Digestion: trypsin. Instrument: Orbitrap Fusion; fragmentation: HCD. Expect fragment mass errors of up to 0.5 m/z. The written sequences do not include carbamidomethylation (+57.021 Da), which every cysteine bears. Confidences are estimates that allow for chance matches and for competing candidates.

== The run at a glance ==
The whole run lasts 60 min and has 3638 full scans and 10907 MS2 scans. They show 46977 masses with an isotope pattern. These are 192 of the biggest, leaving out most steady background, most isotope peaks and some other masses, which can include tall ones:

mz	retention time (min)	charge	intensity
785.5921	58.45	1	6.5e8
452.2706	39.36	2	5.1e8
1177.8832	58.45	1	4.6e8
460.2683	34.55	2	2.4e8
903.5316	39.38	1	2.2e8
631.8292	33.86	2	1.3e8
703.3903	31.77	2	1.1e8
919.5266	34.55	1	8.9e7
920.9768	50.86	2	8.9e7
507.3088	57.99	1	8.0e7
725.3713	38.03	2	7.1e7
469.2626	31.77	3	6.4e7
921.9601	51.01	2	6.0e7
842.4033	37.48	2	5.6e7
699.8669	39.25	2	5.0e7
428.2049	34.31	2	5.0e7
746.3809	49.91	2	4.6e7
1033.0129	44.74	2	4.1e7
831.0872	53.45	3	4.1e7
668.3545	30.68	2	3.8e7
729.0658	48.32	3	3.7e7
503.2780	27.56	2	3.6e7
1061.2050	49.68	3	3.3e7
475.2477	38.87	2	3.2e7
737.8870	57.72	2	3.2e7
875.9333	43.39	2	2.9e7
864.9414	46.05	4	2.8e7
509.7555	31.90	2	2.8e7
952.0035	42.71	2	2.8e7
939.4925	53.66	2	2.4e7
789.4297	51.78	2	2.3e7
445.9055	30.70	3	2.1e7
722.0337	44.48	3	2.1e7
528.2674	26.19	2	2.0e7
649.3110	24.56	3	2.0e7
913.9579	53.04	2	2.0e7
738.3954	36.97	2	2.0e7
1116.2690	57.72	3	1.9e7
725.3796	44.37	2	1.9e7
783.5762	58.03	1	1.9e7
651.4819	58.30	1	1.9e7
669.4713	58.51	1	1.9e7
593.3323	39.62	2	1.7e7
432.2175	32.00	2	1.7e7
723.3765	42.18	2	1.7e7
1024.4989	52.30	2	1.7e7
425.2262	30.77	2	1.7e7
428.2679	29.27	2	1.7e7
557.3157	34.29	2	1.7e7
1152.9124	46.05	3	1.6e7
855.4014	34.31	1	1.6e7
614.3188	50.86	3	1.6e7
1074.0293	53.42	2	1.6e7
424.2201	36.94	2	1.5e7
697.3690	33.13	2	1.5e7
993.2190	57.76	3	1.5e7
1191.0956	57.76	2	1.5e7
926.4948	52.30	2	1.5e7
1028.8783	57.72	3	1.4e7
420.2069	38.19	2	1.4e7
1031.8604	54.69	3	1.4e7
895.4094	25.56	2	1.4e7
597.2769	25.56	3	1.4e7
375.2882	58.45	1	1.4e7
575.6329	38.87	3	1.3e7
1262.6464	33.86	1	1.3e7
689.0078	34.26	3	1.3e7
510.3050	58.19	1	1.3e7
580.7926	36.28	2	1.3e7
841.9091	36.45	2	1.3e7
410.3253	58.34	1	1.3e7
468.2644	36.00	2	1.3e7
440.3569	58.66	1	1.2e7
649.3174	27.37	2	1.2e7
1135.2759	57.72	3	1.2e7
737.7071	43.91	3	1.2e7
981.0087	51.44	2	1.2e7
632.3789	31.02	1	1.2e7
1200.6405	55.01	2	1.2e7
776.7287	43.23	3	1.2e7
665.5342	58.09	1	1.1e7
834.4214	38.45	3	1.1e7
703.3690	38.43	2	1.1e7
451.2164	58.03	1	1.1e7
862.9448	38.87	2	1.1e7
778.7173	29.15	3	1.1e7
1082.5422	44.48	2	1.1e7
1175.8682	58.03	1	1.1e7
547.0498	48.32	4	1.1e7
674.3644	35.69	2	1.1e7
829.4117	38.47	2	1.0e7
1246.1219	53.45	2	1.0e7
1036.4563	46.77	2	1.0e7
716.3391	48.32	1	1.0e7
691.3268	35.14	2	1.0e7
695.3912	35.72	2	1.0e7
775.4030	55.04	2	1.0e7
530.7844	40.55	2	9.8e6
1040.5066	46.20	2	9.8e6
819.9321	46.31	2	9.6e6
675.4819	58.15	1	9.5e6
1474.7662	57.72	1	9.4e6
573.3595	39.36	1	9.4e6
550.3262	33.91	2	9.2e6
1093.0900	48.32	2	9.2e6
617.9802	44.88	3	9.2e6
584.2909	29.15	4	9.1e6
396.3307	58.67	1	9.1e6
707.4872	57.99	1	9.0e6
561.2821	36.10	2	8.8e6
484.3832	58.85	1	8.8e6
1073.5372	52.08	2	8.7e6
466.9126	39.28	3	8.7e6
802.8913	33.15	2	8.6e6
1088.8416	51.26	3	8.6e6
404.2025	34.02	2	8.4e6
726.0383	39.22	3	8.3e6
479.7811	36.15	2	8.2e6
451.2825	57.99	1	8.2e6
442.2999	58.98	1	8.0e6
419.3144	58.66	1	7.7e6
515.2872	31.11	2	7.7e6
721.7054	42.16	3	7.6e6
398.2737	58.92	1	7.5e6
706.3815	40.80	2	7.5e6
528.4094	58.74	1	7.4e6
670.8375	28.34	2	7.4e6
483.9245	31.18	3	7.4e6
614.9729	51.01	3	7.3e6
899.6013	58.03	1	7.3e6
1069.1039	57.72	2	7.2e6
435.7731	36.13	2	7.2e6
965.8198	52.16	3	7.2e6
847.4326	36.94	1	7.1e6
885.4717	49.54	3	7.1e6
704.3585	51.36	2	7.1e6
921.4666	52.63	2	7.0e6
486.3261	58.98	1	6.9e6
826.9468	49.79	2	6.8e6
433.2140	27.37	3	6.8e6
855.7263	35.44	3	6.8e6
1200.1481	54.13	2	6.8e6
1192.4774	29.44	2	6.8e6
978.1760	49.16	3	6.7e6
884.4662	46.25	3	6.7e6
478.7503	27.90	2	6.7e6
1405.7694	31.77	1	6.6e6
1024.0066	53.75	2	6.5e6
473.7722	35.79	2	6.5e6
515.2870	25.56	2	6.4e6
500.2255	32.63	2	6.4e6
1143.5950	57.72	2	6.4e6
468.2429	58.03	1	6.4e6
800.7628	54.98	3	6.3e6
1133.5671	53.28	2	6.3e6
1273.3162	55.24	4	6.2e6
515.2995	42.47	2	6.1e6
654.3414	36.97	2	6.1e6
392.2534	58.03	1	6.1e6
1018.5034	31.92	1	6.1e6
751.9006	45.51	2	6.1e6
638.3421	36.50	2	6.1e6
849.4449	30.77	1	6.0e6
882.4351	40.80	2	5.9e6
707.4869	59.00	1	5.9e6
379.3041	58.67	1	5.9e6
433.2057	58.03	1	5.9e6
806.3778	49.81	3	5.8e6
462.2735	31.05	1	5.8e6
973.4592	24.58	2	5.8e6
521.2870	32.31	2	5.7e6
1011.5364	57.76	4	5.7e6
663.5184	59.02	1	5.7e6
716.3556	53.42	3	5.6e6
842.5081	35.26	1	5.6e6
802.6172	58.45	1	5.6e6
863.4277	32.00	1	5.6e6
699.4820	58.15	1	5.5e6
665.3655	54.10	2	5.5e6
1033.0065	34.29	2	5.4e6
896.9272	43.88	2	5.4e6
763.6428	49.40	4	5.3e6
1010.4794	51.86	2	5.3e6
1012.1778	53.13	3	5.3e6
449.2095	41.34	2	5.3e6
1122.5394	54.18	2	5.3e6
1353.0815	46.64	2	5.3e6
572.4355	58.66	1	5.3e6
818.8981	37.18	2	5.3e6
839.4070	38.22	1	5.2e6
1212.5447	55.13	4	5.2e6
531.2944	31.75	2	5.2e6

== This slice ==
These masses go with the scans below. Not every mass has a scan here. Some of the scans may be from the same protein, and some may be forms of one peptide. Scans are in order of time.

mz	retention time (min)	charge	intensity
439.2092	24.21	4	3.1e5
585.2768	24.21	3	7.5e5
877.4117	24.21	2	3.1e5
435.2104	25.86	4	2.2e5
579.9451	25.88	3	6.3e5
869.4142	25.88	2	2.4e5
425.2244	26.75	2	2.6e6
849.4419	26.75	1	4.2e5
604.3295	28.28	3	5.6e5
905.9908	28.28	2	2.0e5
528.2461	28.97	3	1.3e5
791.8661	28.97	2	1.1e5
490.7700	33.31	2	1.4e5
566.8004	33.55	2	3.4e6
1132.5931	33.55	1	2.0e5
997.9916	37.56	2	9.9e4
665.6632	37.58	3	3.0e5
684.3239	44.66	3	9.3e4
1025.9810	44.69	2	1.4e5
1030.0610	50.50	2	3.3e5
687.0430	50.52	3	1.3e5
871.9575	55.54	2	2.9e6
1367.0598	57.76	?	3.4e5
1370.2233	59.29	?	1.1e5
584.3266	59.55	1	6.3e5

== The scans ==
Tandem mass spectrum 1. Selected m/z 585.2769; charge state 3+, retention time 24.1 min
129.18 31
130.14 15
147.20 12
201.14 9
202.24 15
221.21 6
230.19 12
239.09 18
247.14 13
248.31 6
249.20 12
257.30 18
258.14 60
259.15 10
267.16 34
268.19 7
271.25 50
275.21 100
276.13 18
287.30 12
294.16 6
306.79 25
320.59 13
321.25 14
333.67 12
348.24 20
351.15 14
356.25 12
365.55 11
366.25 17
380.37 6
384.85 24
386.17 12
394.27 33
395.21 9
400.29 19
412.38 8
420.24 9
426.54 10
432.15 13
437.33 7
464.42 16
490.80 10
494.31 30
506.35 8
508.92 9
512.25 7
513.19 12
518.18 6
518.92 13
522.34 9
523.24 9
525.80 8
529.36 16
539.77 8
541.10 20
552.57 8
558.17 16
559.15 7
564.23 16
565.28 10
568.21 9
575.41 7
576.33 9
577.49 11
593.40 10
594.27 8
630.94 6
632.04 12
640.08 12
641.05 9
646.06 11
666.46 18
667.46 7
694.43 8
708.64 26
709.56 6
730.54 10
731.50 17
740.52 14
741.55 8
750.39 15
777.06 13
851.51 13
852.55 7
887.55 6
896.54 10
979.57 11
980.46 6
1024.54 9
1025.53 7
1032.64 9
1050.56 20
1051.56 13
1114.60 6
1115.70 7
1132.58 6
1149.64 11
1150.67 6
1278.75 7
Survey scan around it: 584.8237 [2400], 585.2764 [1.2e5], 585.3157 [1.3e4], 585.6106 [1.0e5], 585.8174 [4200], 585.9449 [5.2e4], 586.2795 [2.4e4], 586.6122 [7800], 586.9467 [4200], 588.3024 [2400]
Assigned peaks: 147.20 is y1 +K, 294.16 is y2 +M[Oxidation], 351.15 is y3 +G, 464.42 is y4 +L, 593.40 is y5 +E, 730.54 is y6 +H, 522.34 is y10++, 1114.60 is y11 +A, 558.17 is y11++, 740.52 is y14++ +HEV, 539.77 is y15+++ +H, 275.21 is b2 +HH, 412.38 is b3 +H, 541.10 is b4 +E, 271.25 is b4++, 356.25 is b6++ +VA, 384.85 is b7++ +G, 420.24 is b8++ +A, 896.54 is b9 +G, 1024.54 is b10 +Q, 646.06 is b12++ +HE, 129.18 is y1-H2O, 575.41 is y5-H2O, 576.33 is y5-NH3, 394.27 is b3-H2O, 523.24 is b4-H2O, 750.39 is b7-H2O, 247.14 is a2, 395.21 is b3-H2O iso1
Proposed peptides: {"HHHEVAGAGQHELGM[Oxidation]K": "99%"}

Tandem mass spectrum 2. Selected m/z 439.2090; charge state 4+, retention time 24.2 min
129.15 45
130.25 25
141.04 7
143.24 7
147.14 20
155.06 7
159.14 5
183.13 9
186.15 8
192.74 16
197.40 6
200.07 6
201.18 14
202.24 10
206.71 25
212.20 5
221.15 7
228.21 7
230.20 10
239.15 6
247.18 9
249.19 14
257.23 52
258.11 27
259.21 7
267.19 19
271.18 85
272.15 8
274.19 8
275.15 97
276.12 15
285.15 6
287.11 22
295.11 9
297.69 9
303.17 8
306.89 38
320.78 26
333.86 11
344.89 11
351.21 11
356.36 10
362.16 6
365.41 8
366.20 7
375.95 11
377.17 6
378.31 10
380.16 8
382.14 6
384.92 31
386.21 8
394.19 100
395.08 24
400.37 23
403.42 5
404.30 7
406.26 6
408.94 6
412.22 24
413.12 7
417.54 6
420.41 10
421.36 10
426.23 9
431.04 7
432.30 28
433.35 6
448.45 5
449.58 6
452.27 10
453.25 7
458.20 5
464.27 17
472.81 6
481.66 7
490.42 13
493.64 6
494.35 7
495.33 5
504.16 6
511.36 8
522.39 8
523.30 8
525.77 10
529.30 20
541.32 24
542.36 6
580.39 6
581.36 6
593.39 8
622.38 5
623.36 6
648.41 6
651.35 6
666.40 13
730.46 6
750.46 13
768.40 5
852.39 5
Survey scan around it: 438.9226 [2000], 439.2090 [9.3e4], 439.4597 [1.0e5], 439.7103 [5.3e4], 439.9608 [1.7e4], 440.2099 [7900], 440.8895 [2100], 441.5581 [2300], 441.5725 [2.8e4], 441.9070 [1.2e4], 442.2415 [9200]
Same neutral mass as scan 1, in a different charge state and at about the same time. Shared peaks include that scan's b7++, b8++, y1, y3, y4, y5, y6 and y10++.
Assigned peaks: 147.14 is y1 +K, 351.21 is y3 +GM[Oxidation], 464.27 is y4 +L, 593.39 is y5 +E, 730.46 is y6 +H, 458.20 is y8++ +GQ, 522.39 is y10++ +GA, 275.15 is b2 +HH, 412.22 is b3 +H, 206.71 is b3++, 541.32 is b4 +E, 271.18 is b4++, 320.78 is b5++ +V, 356.36 is b6++ +A, 768.40 is b7 +G, 384.92 is b7++, 420.41 is b8++ +A, 129.15 is y1-H2O, 257.23 is b2-H2O, 394.19 is b3-H2O, 247.18 is a2, 395.08 is b3-H2O iso1, 413.12 is b3 iso1, 542.36 is b4 iso1
Proposed peptides: {"HHHEVAGAGQHELGM[Oxidation]K": "99%"}

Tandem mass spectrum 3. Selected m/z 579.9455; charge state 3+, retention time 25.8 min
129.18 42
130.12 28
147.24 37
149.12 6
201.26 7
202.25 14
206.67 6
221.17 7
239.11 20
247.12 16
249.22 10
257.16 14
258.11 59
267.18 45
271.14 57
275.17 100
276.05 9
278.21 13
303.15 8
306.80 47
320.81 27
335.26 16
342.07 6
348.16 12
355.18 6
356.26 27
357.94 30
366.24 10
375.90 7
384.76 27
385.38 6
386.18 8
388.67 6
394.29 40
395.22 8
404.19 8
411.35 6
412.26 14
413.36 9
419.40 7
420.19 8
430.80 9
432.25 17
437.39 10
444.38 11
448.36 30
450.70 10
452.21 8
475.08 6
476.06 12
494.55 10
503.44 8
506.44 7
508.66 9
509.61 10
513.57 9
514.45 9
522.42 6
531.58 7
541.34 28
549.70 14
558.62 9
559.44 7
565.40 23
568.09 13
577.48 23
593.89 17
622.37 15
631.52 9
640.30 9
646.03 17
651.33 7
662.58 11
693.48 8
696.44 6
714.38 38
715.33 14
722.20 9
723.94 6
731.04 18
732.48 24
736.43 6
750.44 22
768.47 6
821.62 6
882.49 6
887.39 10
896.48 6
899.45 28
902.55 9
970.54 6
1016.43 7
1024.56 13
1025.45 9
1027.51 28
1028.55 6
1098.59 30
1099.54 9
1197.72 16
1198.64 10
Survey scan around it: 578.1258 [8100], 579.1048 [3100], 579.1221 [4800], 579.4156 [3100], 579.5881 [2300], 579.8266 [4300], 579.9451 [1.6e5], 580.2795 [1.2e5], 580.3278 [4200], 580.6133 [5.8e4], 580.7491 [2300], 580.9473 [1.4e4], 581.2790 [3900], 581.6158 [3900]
Compared with scan 2, the neutral mass is about 15.99 Da lighter. Recurring here: that scan's b3++, b4++, b5++, b6++, b7, b7++, b8++ and y1. Moved by the same mass, divided by the ion's charge: that scan's y3 to 335.26, y4 to 448.36, y5 to 577.48, y6 to 714.38, y10++ to 514.45.
Assigned peaks: 147.24 is y1 +K, 278.21 is y2 +M, 335.26 is y3 +G, 448.36 is y4 +L, 577.48 is y5 +E, 714.38 is y6 +H, 357.94 is y6++, 899.45 is y8 +GQ, 970.54 is y9 +A, 1027.51 is y10 +G, 514.45 is y10++, 1098.59 is y11 +A, 549.70 is y11++, 1197.72 is y12 +V, 732.48 is y14++ +HE, 275.17 is b2 +HH, 412.26 is b3 +H, 206.67 is b3++, 271.14 is b4++ +E, 640.30 is b5 +V, 320.81 is b5++, 356.26 is b6++ +A, 768.47 is b7 +G, 384.76 is b7++, 420.19 is b8++ +A, 896.48 is b9 +G, 1024.56 is b10 +Q, 646.03 is b12++ +HE, 731.04 is b14++ +LG, 129.18 is y1-H2O, 696.44 is y6-H2O, 882.49 is y8-NH3, 257.16 is b2-H2O, 622.37 is b5-H2O, 750.44 is b7-H2O, 411.35 is b8-H2O++, 247.12 is a2, 715.33 is y6 iso1, 1025.45 is b10 iso1, 1028.55 is y10 iso1, 1099.54 is y11 iso1, 1198.64 is y12 iso1
Proposed peptides: {"HHHEVAGAGQHELGMK": "99%"}

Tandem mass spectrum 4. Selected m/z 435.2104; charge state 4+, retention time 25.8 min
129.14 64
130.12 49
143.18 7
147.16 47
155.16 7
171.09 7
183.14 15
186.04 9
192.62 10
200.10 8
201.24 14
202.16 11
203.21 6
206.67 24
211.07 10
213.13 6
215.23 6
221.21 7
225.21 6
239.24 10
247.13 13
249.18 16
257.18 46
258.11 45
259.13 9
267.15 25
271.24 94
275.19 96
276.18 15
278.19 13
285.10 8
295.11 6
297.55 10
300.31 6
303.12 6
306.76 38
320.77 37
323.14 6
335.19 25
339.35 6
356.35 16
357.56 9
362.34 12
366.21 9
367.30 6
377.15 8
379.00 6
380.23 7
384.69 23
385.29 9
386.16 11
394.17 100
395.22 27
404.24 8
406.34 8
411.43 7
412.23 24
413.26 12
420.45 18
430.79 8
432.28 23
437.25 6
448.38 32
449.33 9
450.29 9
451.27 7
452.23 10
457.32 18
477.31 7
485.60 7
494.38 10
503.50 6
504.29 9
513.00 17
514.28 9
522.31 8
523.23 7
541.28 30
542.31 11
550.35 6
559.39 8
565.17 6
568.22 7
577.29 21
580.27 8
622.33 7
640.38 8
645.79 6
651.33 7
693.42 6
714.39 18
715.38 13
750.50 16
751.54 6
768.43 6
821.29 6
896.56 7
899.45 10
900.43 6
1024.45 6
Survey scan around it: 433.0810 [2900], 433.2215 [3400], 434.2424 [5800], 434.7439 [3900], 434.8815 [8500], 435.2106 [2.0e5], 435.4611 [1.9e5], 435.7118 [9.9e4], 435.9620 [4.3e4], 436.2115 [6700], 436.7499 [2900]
Same neutral mass as scan 3, in a different charge state and at about the same time. Recurring here: scan 3's y1, y2, y3, y4, y5, y6, y8 and y10++.
Assigned peaks: 147.16 is y1 +K, 278.19 is y2 +M, 335.19 is y3 +G, 448.38 is y4 +L, 577.29 is y5 +E, 714.39 is y6 +H, 899.45 is y8 +GQ, 450.29 is y8++, 514.28 is y10++ +GA, 275.19 is b2 +HH, 412.23 is b3 +H, 206.67 is b3++, 541.28 is b4 +E, 271.24 is b4++, 640.38 is b5 +V, 320.77 is b5++, 356.35 is b6++ +A, 768.43 is b7 +G, 384.69 is b7++, 420.45 is b8++ +A, 896.56 is b9 +G, 1024.45 is b10 +Q, 513.00 is b10++, 645.79 is b12++ +HE, 129.14 is y1-H2O, 257.18 is b2-H2O, 394.17 is b3-H2O, 622.33 is b5-H2O, 247.13 is a2, 430.79 is p-H2O++++, 395.22 is b3-H2O iso1, 449.33 is y4 iso1, 542.31 is b4 iso1, 900.43 is y8 iso1
Proposed peptides: {"HHHEVAGAGQHELGMK": "99%"}

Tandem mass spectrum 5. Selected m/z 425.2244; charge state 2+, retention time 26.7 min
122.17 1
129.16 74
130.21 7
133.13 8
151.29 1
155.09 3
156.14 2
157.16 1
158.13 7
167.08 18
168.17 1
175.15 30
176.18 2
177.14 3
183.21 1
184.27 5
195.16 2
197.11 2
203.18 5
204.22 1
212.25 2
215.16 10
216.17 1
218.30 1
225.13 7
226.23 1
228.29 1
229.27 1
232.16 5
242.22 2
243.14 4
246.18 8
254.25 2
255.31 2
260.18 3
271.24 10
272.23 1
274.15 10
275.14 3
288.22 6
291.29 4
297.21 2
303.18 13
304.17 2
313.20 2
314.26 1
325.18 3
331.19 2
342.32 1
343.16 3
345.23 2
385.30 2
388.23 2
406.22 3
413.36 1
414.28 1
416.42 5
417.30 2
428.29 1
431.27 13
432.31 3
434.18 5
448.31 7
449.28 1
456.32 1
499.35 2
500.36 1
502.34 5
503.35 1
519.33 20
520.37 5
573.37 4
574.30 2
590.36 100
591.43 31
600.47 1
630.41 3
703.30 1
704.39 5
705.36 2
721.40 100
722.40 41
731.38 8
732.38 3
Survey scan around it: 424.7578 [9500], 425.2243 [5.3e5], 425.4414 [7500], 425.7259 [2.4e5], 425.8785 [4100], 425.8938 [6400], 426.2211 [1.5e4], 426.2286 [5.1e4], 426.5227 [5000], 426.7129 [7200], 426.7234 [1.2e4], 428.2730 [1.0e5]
Assigned peaks: 175.15 is y1 +R, 288.22 is y2 +L, 448.31 is y3 +C, 519.33 is y4 +A, 590.36 is y5 +A, 721.40 is y6 +M, 260.18 is b2 +KM, 158.13 is y1-NH3, 271.24 is y2-NH3, 431.27 is y3-NH3, 502.34 is y4-NH3, 573.37 is y5-NH3, 704.39 is y6-NH3, 243.14 is b2-NH3, 313.20 is b3-H2O, 385.30 is b4-NH3, 232.16 is a2, 303.18 is a3, 432.31 is y3-NH3 iso1, 449.28 is y3 iso1, 503.35 is y4-NH3 iso1, 520.37 is y4 iso1, 574.30 is y5-NH3 iso1, 591.43 is y5 iso1, 705.36 is y6-NH3 iso1, 722.40 is y6 iso1
Proposed peptides: {"KMAACLR": "99%"}

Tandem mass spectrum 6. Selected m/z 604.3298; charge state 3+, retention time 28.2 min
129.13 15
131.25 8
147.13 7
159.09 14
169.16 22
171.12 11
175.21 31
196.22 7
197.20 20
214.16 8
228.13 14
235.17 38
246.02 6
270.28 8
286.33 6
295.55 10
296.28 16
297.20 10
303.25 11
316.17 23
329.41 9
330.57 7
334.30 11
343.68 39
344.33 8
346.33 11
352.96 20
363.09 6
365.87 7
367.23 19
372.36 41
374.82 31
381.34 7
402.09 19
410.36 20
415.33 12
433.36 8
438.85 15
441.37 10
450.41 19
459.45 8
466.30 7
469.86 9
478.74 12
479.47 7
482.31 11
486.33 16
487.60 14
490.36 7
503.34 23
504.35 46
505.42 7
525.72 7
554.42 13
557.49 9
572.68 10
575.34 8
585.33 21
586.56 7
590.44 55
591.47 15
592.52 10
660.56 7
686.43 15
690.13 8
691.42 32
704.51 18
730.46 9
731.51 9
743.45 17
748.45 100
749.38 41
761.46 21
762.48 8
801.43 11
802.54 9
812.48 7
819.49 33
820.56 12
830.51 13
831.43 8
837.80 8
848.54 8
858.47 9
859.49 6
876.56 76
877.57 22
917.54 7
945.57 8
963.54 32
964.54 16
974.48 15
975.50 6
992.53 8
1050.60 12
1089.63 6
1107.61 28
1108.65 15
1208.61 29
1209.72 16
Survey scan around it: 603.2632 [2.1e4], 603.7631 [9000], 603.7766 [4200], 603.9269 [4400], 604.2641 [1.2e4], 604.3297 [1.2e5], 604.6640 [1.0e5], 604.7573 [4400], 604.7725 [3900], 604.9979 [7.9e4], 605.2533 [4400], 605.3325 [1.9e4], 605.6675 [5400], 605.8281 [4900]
Assigned peaks: 175.21 is y1 +R, 303.25 is y2 +K, 503.34 is y4 +TV, 590.44 is y5 +S, 691.42 is y6 +T, 346.33 is y6++, 748.45 is y7 +G, 374.82 is y7++, 819.49 is y8 +A, 410.36 is y8++, 876.56 is y9 +G, 438.85 is y9++, 963.54 is y10 +S, 482.31 is y10++, 1050.60 is y11 +S, 525.72 is y11++, 1107.61 is y12 +G, 554.42 is y12++, 1208.61 is y13 +T, 690.13 is y15++ +AV, 837.80 is y18++ +PVV, 235.17 is b2 +HP, 334.30 is b3 +V, 433.36 is b4 +V, 504.35 is b5 +A, 704.51 is b7 +VT, 352.96 is b7++, 761.46 is b8 +G, 381.34 is b8++, 848.54 is b9 +S, 992.53 is b11 +SG, 801.43 is y8-H2O, 945.57 is y10-H2O, 1089.63 is y12-H2O, 316.17 is b3-H2O, 585.33 is b6-H2O, 686.43 is b7-H2O, 743.45 is b8-H2O, 830.51 is b9-H2O, 917.54 is b10-H2O, 459.45 is b10-H2O++, 486.33 is b5-H2O or y4-NH3, 730.46 is y7-H2O or y16-H2O++, 505.42 is b5 iso1, 591.47 is y5 iso1, 749.38 is y7 iso1, 762.48 is b8 iso1, 820.56 is y8 iso1, 831.43 is b9-H2O iso1, 877.57 is y9 iso1, 964.54 is y10 iso1, 1108.65 is y12 iso1, 1209.72 is y13 iso1
Proposed peptides: {"HPVVAVTGSSGAGTSTVKR": "99%"}

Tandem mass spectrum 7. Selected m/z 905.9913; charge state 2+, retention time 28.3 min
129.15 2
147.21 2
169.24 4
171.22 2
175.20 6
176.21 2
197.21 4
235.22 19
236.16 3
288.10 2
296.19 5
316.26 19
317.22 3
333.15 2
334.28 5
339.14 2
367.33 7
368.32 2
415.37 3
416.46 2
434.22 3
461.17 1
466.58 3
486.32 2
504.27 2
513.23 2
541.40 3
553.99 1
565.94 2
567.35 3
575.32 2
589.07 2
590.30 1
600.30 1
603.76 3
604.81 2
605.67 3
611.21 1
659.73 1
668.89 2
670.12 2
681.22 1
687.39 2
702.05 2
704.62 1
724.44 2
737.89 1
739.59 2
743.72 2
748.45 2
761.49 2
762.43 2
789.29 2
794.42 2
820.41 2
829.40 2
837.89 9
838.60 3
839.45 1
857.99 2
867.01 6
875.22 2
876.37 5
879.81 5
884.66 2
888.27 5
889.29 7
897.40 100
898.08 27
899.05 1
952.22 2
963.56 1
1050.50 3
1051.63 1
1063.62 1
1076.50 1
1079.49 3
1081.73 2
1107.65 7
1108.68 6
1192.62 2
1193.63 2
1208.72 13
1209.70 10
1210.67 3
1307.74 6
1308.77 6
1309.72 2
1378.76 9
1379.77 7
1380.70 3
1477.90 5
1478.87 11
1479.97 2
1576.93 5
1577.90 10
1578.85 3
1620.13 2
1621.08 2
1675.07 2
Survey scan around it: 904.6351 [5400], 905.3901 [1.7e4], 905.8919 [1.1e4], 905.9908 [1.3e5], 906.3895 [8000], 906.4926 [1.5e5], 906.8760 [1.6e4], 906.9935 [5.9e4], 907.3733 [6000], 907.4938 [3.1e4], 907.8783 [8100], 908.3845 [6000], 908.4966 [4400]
Same neutral mass as scan 6, in a different charge state and at about the same time. Shared peaks include that scan's b3, b5, b8, y1, y11, y12, y13 and y18++.
Assigned peaks: 175.20 is y1 +R, 1050.50 is y11, 1107.65 is y12 +G, 1208.72 is y13 +T, 1307.74 is y14 +V, 1378.76 is y15 +A, 1477.90 is y16 +V, 739.59 is y16++, 1576.93 is y17 +V, 837.89 is y18++ +P, 235.22 is b2 +HP, 334.28 is b3 +V, 504.27 is b5 +VA, 761.49 is b8 +VTG, 1063.62 is b12, 1308.77 is b15 +GTS, 316.26 is b3-H2O, 415.37 is b4-H2O, 897.40 is p-H2O++, 1051.63 is y11 iso1, 1209.70 is y13 iso1, 1309.72 is b15 iso1, 1379.77 is y15 iso1
Proposed peptides: {"HPVVAVTGSSGAGTSTVKR": "99%"}

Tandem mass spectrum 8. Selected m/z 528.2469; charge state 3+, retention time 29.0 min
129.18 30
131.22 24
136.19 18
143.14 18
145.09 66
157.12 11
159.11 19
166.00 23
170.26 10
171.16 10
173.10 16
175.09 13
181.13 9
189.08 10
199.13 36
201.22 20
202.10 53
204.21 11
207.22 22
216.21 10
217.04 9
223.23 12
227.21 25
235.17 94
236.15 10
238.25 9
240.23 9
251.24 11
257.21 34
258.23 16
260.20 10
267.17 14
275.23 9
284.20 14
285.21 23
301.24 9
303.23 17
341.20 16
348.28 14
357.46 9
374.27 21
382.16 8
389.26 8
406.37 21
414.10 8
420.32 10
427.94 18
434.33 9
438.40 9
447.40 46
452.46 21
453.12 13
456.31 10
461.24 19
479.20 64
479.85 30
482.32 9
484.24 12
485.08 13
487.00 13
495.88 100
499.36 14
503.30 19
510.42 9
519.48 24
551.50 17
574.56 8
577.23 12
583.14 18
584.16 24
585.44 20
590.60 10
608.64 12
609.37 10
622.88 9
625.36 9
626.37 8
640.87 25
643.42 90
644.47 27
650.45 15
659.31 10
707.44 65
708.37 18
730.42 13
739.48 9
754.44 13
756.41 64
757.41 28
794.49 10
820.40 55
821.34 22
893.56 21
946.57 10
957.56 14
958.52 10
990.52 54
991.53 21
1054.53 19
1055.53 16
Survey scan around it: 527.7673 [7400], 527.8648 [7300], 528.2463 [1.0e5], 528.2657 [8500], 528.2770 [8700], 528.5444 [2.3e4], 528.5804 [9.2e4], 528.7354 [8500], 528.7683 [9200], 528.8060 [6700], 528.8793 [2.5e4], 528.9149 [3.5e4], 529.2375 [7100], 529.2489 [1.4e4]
Assigned peaks: 175.09 is y1 +R, 374.27 is y3 +QA, 503.30 is y4 +E, 650.45 is y5 +M[Oxidation], 707.44 is y6 +G, 820.40 is y7 +L, 957.56 is y8 +H, 479.20 is y8++, 1054.53 is y9 +P, 640.87 is y11++ +PE, 145.09 is b2 +SG, 202.10 is b3 +G, 303.23 is b4 +T, 382.16 is b8++ or b5-H2O, 708.37 is y6 iso1, 821.34 is y7 iso1, 958.52 is y8 iso1
Proposed peptides: {"SGGTPEPHLGM[Oxidation]EQAR": "99%"}

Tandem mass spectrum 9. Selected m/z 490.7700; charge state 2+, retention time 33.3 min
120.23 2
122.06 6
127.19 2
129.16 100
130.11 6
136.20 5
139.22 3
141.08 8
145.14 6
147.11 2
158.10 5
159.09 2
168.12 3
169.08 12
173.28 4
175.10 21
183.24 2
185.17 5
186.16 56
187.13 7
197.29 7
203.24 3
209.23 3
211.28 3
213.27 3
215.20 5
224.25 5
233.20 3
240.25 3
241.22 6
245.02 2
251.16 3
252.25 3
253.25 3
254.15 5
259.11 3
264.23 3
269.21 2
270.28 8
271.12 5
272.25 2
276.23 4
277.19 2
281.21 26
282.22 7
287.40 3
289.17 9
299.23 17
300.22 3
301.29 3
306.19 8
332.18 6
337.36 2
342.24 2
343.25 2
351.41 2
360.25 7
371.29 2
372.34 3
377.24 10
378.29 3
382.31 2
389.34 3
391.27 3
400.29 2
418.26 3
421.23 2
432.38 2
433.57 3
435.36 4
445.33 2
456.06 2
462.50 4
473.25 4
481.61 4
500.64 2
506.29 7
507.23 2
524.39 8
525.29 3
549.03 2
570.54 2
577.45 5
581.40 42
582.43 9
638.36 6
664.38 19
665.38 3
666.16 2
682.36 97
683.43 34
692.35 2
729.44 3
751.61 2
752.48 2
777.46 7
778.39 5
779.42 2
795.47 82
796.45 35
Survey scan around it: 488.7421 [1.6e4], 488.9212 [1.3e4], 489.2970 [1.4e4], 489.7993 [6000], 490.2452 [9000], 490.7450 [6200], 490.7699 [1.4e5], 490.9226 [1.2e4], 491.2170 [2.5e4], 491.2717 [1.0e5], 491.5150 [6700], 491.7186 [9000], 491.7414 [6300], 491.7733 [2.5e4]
Assigned peaks: 175.10 is y1 +R, 306.19 is y2 +M, 377.24 is y3 +A, 524.39 is y4 +F, 581.40 is y5 +G, 682.36 is y6 +T, 795.47 is y7 +L, 186.16 is b2 +GK, 299.23 is b3 +L, 400.29 is b4 +T, 289.17 is y2-NH3, 664.38 is y6-H2O, 777.46 is y7-H2O, 168.12 is b2-H2O, 169.08 is b2-NH3, 281.21 is b3-H2O, 382.31 is b4-H2O, 378.29 is y3 iso1, 525.29 is y4 iso1, 582.43 is y5 iso1, 683.43 is y6 iso1, 796.45 is y7 iso1
Proposed peptides: {"GKLTGFAMR": "99%"}

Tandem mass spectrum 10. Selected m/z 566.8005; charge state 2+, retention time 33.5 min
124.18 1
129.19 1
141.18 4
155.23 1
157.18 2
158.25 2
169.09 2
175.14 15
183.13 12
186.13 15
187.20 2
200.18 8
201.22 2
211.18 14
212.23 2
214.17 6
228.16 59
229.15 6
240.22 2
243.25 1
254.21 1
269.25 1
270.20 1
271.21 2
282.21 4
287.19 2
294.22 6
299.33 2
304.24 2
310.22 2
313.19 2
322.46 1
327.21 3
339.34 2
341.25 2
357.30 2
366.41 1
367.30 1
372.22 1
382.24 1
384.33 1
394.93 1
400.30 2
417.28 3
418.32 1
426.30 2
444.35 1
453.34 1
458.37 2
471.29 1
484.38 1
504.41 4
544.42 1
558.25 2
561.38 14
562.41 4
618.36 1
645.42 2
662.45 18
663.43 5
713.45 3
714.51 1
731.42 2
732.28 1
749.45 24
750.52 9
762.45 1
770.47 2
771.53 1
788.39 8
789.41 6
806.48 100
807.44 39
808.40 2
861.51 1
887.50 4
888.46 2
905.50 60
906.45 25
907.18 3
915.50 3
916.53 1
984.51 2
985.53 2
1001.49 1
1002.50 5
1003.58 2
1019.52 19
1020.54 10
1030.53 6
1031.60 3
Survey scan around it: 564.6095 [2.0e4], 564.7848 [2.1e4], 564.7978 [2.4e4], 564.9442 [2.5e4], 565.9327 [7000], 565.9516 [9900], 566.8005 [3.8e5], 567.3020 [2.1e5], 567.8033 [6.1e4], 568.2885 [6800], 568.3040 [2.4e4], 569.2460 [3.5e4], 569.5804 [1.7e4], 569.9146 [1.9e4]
Assigned peaks: 175.14 is y1 +R, 304.24 is y2 +E, 417.28 is y3 +I, 504.41 is y4 +S, 561.38 is y5 +G, 662.45 is y6 +T, 749.45 is y7 +S, 806.48 is y8 +G, 905.50 is y9 +V, 1019.52 is y10 +N, 228.16 is b2 +IN, 327.21 is b3 +V, 157.18 is y1-H2O, 287.19 is y2-NH3, 400.30 is y3-NH3, 731.42 is y7-H2O, 788.39 is y8-H2O, 887.50 is y9-H2O, 1002.50 is y10-NH3, 211.18 is b2-NH3, 310.22 is b3-NH3, 200.18 is a2, 562.41 is y5 iso1, 663.43 is y6 iso1, 750.52 is y7 iso1, 807.44 is y8 iso1, 906.45 is y9 iso1, 1003.58 is y10-NH3 iso1, 1020.54 is y10 iso1
Proposed peptides: {"INVGSTGSIER": "99%"}

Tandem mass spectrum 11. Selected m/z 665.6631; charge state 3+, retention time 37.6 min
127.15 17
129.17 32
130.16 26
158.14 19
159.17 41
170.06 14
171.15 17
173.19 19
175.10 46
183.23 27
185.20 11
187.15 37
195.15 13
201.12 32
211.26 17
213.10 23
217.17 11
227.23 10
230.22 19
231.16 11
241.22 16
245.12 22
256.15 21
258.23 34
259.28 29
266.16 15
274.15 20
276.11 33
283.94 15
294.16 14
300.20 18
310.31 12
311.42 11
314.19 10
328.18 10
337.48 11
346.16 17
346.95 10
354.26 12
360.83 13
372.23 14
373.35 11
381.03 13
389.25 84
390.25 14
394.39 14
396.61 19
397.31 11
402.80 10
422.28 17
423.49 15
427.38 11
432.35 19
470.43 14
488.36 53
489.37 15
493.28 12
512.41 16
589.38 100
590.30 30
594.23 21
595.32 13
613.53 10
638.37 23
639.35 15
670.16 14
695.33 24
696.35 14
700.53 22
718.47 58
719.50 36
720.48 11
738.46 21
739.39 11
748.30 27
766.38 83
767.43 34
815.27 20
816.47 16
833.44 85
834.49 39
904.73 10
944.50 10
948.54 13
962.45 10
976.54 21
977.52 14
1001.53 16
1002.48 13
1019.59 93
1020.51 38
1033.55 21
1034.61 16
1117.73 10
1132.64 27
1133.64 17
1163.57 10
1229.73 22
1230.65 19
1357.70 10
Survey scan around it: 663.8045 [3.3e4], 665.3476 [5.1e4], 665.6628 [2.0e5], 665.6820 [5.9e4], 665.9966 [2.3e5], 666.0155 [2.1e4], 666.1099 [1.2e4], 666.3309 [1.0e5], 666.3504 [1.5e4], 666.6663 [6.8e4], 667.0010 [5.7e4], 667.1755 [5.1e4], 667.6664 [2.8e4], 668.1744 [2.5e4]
Assigned peaks: 175.10 is y1 +R, 276.11 is y2 +T, 389.25 is y3 +L, 195.15 is y3++, 488.36 is y4 +V, 589.38 is y5 +T, 718.47 is y6 +E, 833.44 is y7 +D, 962.45 is y8 +E, 1019.59 is y9 +G, 1132.64 is y10 +L, 1229.73 is y11 +P, 1357.70 is y13 +GA, 274.15 is b3 +GDT, 638.37 is b7, 695.33 is b8 +G, 766.38 is b9 +A, 432.35 is b10++ +P, 976.54 is b11 +L, 1033.55 is b12 +G, 158.14 is y1-NH3, 372.23 is y3-NH3, 944.50 is y8-H2O, 1001.53 is y9-H2O, 256.15 is b3-H2O, 173.19 is b2 or b4++, 390.25 is y3 iso1, 489.37 is y4 iso1, 590.30 is y5 iso1, 767.43 is b9 iso1, 834.49 is y7 iso1, 977.52 is b11 iso1, 1020.51 is y9 iso1, 1034.61 is b12 iso1, 1133.64 is y10 iso1, 1230.65 is y11 iso1
Proposed peptides: {"GDTAGVHGAPLGEDETVLTR": "99%"}

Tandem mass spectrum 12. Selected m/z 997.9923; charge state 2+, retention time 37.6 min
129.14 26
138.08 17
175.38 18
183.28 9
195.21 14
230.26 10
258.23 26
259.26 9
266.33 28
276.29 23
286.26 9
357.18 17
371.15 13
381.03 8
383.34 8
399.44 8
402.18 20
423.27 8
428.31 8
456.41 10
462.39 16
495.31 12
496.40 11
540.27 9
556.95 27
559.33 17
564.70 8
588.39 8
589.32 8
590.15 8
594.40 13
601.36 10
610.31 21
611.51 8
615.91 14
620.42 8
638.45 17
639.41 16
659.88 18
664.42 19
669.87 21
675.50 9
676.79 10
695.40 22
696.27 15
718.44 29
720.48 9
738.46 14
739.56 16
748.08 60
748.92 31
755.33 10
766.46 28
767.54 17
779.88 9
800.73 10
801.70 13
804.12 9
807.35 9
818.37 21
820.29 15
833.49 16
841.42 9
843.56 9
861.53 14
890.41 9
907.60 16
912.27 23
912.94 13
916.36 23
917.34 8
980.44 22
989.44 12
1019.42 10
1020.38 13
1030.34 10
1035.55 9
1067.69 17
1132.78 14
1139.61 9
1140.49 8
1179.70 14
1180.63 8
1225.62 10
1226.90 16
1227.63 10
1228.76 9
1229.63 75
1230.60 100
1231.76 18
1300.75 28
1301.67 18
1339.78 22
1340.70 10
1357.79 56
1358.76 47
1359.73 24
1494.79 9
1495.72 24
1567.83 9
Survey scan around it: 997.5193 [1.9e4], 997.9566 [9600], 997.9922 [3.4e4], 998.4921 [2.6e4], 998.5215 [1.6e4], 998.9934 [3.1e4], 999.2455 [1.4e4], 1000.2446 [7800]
Same neutral mass as scan 11, at another charge and at about the same time. Recurring here: that scan's b9, y2, y5, y6, y7, y10, y11 and y13.
Assigned peaks: 276.29 is y2 +TR, 589.32 is y5 +TVL, 718.44 is y6 +E, 833.49 is y7 +D, 1132.78 is y10 +LGE, 1229.63 is y11 +P, 1300.75 is y12 +A, 1357.79 is y13 +G, 1494.79 is y14 +H, 748.08 is y14++, 861.53 is y17++ +AGV, 912.27 is y18++ +T, 402.18 is b5, 638.45 is b7 +VH, 695.40 is b8 +G, 766.46 is b9 +A, 258.23 is y2-H2O, 1339.78 is y13-H2O, 620.42 is b7-H2O, 610.31 is a7, 738.46 is a9, 767.54 is b9 iso1, 1301.67 is y12 iso1, 1358.76 is y13 iso1
Proposed peptides: {"GDTAGVHGAPLGEDETVLTR": "99%"}

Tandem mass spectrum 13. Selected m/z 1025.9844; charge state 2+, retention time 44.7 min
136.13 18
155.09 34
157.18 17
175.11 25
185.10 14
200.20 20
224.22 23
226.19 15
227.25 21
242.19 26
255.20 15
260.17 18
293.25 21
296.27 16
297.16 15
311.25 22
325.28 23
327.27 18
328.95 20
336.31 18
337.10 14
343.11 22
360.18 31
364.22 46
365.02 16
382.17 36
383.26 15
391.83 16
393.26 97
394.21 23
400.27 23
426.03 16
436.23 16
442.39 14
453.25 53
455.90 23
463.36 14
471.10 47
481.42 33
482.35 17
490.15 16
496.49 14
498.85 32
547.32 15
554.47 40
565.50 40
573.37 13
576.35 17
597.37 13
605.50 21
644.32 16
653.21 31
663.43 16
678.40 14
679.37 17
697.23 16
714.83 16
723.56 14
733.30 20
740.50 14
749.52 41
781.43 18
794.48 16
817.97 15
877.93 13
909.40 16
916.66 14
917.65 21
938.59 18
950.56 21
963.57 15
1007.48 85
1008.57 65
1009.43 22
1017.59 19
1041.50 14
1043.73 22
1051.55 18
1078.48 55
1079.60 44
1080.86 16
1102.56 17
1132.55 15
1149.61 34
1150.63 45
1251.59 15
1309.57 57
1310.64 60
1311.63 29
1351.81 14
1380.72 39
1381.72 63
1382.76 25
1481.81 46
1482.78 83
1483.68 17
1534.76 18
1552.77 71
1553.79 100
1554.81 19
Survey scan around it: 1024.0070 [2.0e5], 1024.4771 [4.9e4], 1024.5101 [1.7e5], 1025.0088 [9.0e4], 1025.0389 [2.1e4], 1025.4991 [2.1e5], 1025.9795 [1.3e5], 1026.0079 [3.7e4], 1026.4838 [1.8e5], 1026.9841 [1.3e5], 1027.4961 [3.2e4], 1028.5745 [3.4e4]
Assigned peaks: 175.11 is y1 +R, 393.26 is y3 +AF, 565.50 is y5 +GD, 678.40 is y6 +I, 749.52 is y7 +A, 950.56 is y9 +SN, 1007.48 is y10 +G, 1078.48 is y11 +A, 1149.61 is y12 +A, 1309.57 is y13 +C, 1380.72 is y14 +A, 1481.81 is y15 +T, 1552.77 is y16 +A, 155.09 is b2 +GP, 242.19 is b3 +S, 400.27 is b5 +SA, 157.18 is y1-H2O, 547.32 is y5-H2O, 1132.55 is y12-NH3, 1534.76 is y16-H2O, 224.22 is b3-H2O, 311.25 is b4-H2O, 382.17 is b5-H2O, 481.42 is b6-H2O, 653.21 is b8-H2O, 394.21 is y3 iso1, 1008.57 is y10 iso1, 1079.60 is y11 iso1
Proposed peptides: {"GPSSAVATACAAGSNAIGDAFR": "99%"}

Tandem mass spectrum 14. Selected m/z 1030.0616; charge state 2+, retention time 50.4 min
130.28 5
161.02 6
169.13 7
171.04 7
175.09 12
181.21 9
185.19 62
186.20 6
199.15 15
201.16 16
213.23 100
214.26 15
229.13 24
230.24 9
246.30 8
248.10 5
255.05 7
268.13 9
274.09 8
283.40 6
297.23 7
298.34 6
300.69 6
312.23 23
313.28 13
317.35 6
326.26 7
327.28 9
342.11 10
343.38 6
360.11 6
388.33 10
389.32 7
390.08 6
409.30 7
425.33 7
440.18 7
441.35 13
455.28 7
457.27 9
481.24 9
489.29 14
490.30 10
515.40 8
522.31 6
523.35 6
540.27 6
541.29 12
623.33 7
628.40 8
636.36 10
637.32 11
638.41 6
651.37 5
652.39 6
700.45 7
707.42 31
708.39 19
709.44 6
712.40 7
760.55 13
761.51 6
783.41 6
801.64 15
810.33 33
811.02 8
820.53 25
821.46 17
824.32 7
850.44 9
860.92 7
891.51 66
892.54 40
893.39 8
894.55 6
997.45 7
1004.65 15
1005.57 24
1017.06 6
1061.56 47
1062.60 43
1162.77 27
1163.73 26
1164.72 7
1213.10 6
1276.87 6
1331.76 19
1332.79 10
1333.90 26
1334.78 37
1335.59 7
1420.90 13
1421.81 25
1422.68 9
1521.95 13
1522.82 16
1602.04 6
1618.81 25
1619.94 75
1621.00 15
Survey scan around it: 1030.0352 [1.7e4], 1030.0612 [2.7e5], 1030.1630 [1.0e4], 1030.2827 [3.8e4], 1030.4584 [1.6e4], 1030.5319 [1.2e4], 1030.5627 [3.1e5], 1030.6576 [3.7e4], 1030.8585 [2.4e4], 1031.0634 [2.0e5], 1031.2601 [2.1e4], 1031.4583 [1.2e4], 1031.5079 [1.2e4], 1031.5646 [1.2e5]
Assigned peaks: 175.09 is y1 +R, 246.30 is y2 +A, 317.35 is y3 +A, 388.33 is y4 +A, 489.29 is y5 +T, 636.36 is y6 +F, 707.42 is y7 +A, 820.53 is y8 +L, 891.51 is y9 +A, 1004.65 is y10 +I, 1061.56 is y11 +G, 1162.77 is y12 +T, 1276.87 is y13 +N, 1333.90 is y14 +G, 1420.90 is y15 +S, 1521.95 is y16 +T, 1618.81 is y17 +P, 810.33 is y17++, 213.23 is b2 +VI, 312.23 is b3 +V, 441.35 is b4 +E, 783.41 is b8, 229.13 is y2-NH3, 522.31 is y11-H2O++, 1334.78 is b14-H2O, 185.19 is a2, 821.46 is y8 iso1, 892.54 is y9 iso1, 1335.59 is b14-H2O iso1
Proposed peptides: {"VIVEPTSGNTGIALAFTAAAR": "99%"}

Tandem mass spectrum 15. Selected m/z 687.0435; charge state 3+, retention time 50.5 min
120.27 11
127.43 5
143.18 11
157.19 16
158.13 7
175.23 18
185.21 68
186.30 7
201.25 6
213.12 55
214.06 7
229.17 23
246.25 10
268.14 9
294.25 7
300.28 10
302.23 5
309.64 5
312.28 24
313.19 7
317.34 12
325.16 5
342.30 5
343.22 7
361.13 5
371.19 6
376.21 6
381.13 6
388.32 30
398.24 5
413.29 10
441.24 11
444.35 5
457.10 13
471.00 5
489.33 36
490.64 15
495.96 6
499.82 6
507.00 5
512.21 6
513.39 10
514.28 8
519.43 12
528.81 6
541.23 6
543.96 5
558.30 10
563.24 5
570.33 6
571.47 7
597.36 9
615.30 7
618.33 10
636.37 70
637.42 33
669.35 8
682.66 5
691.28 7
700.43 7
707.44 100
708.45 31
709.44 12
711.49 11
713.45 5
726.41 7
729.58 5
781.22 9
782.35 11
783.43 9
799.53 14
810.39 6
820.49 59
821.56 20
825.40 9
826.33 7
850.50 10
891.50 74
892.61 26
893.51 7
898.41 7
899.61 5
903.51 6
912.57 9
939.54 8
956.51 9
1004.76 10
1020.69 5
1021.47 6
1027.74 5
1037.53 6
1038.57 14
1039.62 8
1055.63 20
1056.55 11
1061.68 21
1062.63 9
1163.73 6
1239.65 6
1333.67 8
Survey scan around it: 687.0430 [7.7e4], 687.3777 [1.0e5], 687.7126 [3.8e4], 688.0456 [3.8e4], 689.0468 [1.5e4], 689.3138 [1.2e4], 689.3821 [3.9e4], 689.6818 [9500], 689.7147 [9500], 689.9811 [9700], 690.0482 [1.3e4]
The same neutral mass as scan 14, in a different charge state and at about the same time. The peaks in common include that scan's y5, y6, y7, y8, y9, y10, y11 and y14.
Assigned peaks: 175.23 is y1 +R, 246.25 is y2 +A, 317.34 is y3 +A, 388.32 is y4 +A, 489.33 is y5 +T, 636.37 is y6 +F, 707.44 is y7 +A, 820.49 is y8 +L, 891.50 is y9 +A, 1004.76 is y10 +I, 1061.68 is y11 +G, 1333.67 is y14 +GNT, 213.12 is b2 +VI, 312.28 is b3 +V, 441.24 is b4 +E, 726.41 is b7 +PTS, 499.82 is b10++ +GNT, 1055.63 is b11 +G, 1239.65 is b13 +IA, 157.19 is y1-H2O, 229.17 is y2-NH3, 300.28 is y3-NH3, 618.33 is y6-H2O, 294.25 is b3-H2O, 1037.53 is b11-H2O, 1038.57 is b11-NH3, 519.43 is b11-H2O++, 185.21 is a2, 413.29 is a4, 120.27 is imm(F), 637.42 is y6 iso1, 708.45 is y7 iso1, 821.56 is y8 iso1, 892.61 is y9 iso1, 1039.62 is b11-NH3 iso1, 1056.55 is b11 iso1, 1062.63 is y11 iso1
Proposed peptides: {"VIVEPTSGNTGIALAFTAAAR": "99%"}

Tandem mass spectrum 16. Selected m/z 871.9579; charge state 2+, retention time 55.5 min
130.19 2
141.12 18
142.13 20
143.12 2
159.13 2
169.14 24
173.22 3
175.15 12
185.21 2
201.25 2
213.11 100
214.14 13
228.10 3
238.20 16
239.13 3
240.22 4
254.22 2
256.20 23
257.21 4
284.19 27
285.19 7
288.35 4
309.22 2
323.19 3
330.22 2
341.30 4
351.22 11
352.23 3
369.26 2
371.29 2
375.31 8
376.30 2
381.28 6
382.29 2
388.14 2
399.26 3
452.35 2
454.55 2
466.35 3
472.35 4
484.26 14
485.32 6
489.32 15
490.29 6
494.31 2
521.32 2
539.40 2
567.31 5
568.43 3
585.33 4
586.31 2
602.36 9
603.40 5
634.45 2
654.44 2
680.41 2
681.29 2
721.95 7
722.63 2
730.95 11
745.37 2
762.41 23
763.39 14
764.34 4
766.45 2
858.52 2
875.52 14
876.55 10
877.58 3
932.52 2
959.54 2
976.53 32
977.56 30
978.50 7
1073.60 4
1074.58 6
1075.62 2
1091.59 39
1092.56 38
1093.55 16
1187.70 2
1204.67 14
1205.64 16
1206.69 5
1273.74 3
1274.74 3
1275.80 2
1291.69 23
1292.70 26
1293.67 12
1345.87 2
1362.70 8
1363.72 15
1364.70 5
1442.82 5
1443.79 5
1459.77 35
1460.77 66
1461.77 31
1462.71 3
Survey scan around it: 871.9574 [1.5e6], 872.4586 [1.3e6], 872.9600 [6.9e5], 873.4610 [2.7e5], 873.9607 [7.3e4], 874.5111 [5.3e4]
Assigned peaks: 175.15 is y1 +R, 288.35 is y2 +I, 375.31 is y3 +S, 489.32 is y4 +N, 602.36 is y5 +I, 762.41 is y6 +C, 875.52 is y7 +L, 976.53 is y8 +T, 1091.59 is y9 +D, 1204.67 is y10 +L, 1291.69 is y11 +S, 1362.70 is y12 +A, 1459.77 is y13 +P, 142.13 is b1 +[Acetyl]-V, 213.11 is b2 +A, 284.19 is b3 +A, 381.28 is b4 +P, 452.35 is b5 +A, 539.40 is b6 +S, 472.35 is y4-NH3, 585.33 is y5-NH3, 745.37 is y6-NH3, 1073.60 is y9-H2O, 1074.58 is y9-NH3, 1187.70 is y10-NH3, 1273.74 is y11-H2O, 1274.74 is y11-NH3, 1442.82 is y13-NH3, 521.32 is b6-H2O, 634.45 is b7-H2O, 256.20 is a3, 376.30 is y3 iso1, 382.29 is b4 iso1, 490.29 is y4 iso1, 763.39 is y6 iso1, 876.55 is y7 iso1, 1075.62 is y9-NH3 iso1, 1275.80 is y11-NH3 iso1, 1443.79 is y13-NH3 iso1
Proposed peptides: {"[Acetyl]-VAAPASLDTLCINSIR": "99%"}

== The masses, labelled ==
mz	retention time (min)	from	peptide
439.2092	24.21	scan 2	HHHEVAGAGQHELGM[Oxidation]K
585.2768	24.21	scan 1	HHHEVAGAGQHELGM[Oxidation]K
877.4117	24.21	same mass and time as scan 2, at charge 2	HHHEVAGAGQHELGM[Oxidation]K
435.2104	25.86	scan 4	HHHEVAGAGQHELGMK
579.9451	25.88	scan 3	HHHEVAGAGQHELGMK
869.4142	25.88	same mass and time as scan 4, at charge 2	HHHEVAGAGQHELGMK
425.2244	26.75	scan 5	KMAACLR
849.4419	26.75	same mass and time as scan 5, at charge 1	KMAACLR
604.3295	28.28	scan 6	HPVVAVTGSSGAGTSTVKR
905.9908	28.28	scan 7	HPVVAVTGSSGAGTSTVKR
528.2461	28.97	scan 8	SGGTPEPHLGM[Oxidation]EQAR
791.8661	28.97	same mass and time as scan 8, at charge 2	SGGTPEPHLGM[Oxidation]EQAR
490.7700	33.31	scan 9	GKLTGFAMR
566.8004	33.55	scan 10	INVGSTGSIER
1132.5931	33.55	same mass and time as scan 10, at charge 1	INVGSTGSIER
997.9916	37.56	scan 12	GDTAGVHGAPLGEDETVLTR
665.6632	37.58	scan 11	GDTAGVHGAPLGEDETVLTR
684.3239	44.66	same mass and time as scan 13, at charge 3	GPSSAVATACAAGSNAIGDAFR
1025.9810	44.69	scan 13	GPSSAVATACAAGSNAIGDAFR
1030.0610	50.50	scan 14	VIVEPTSGNTGIALAFTAAAR
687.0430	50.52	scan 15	VIVEPTSGNTGIALAFTAAAR
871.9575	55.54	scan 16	[Acetyl]-VAAPASLDTLCINSIR
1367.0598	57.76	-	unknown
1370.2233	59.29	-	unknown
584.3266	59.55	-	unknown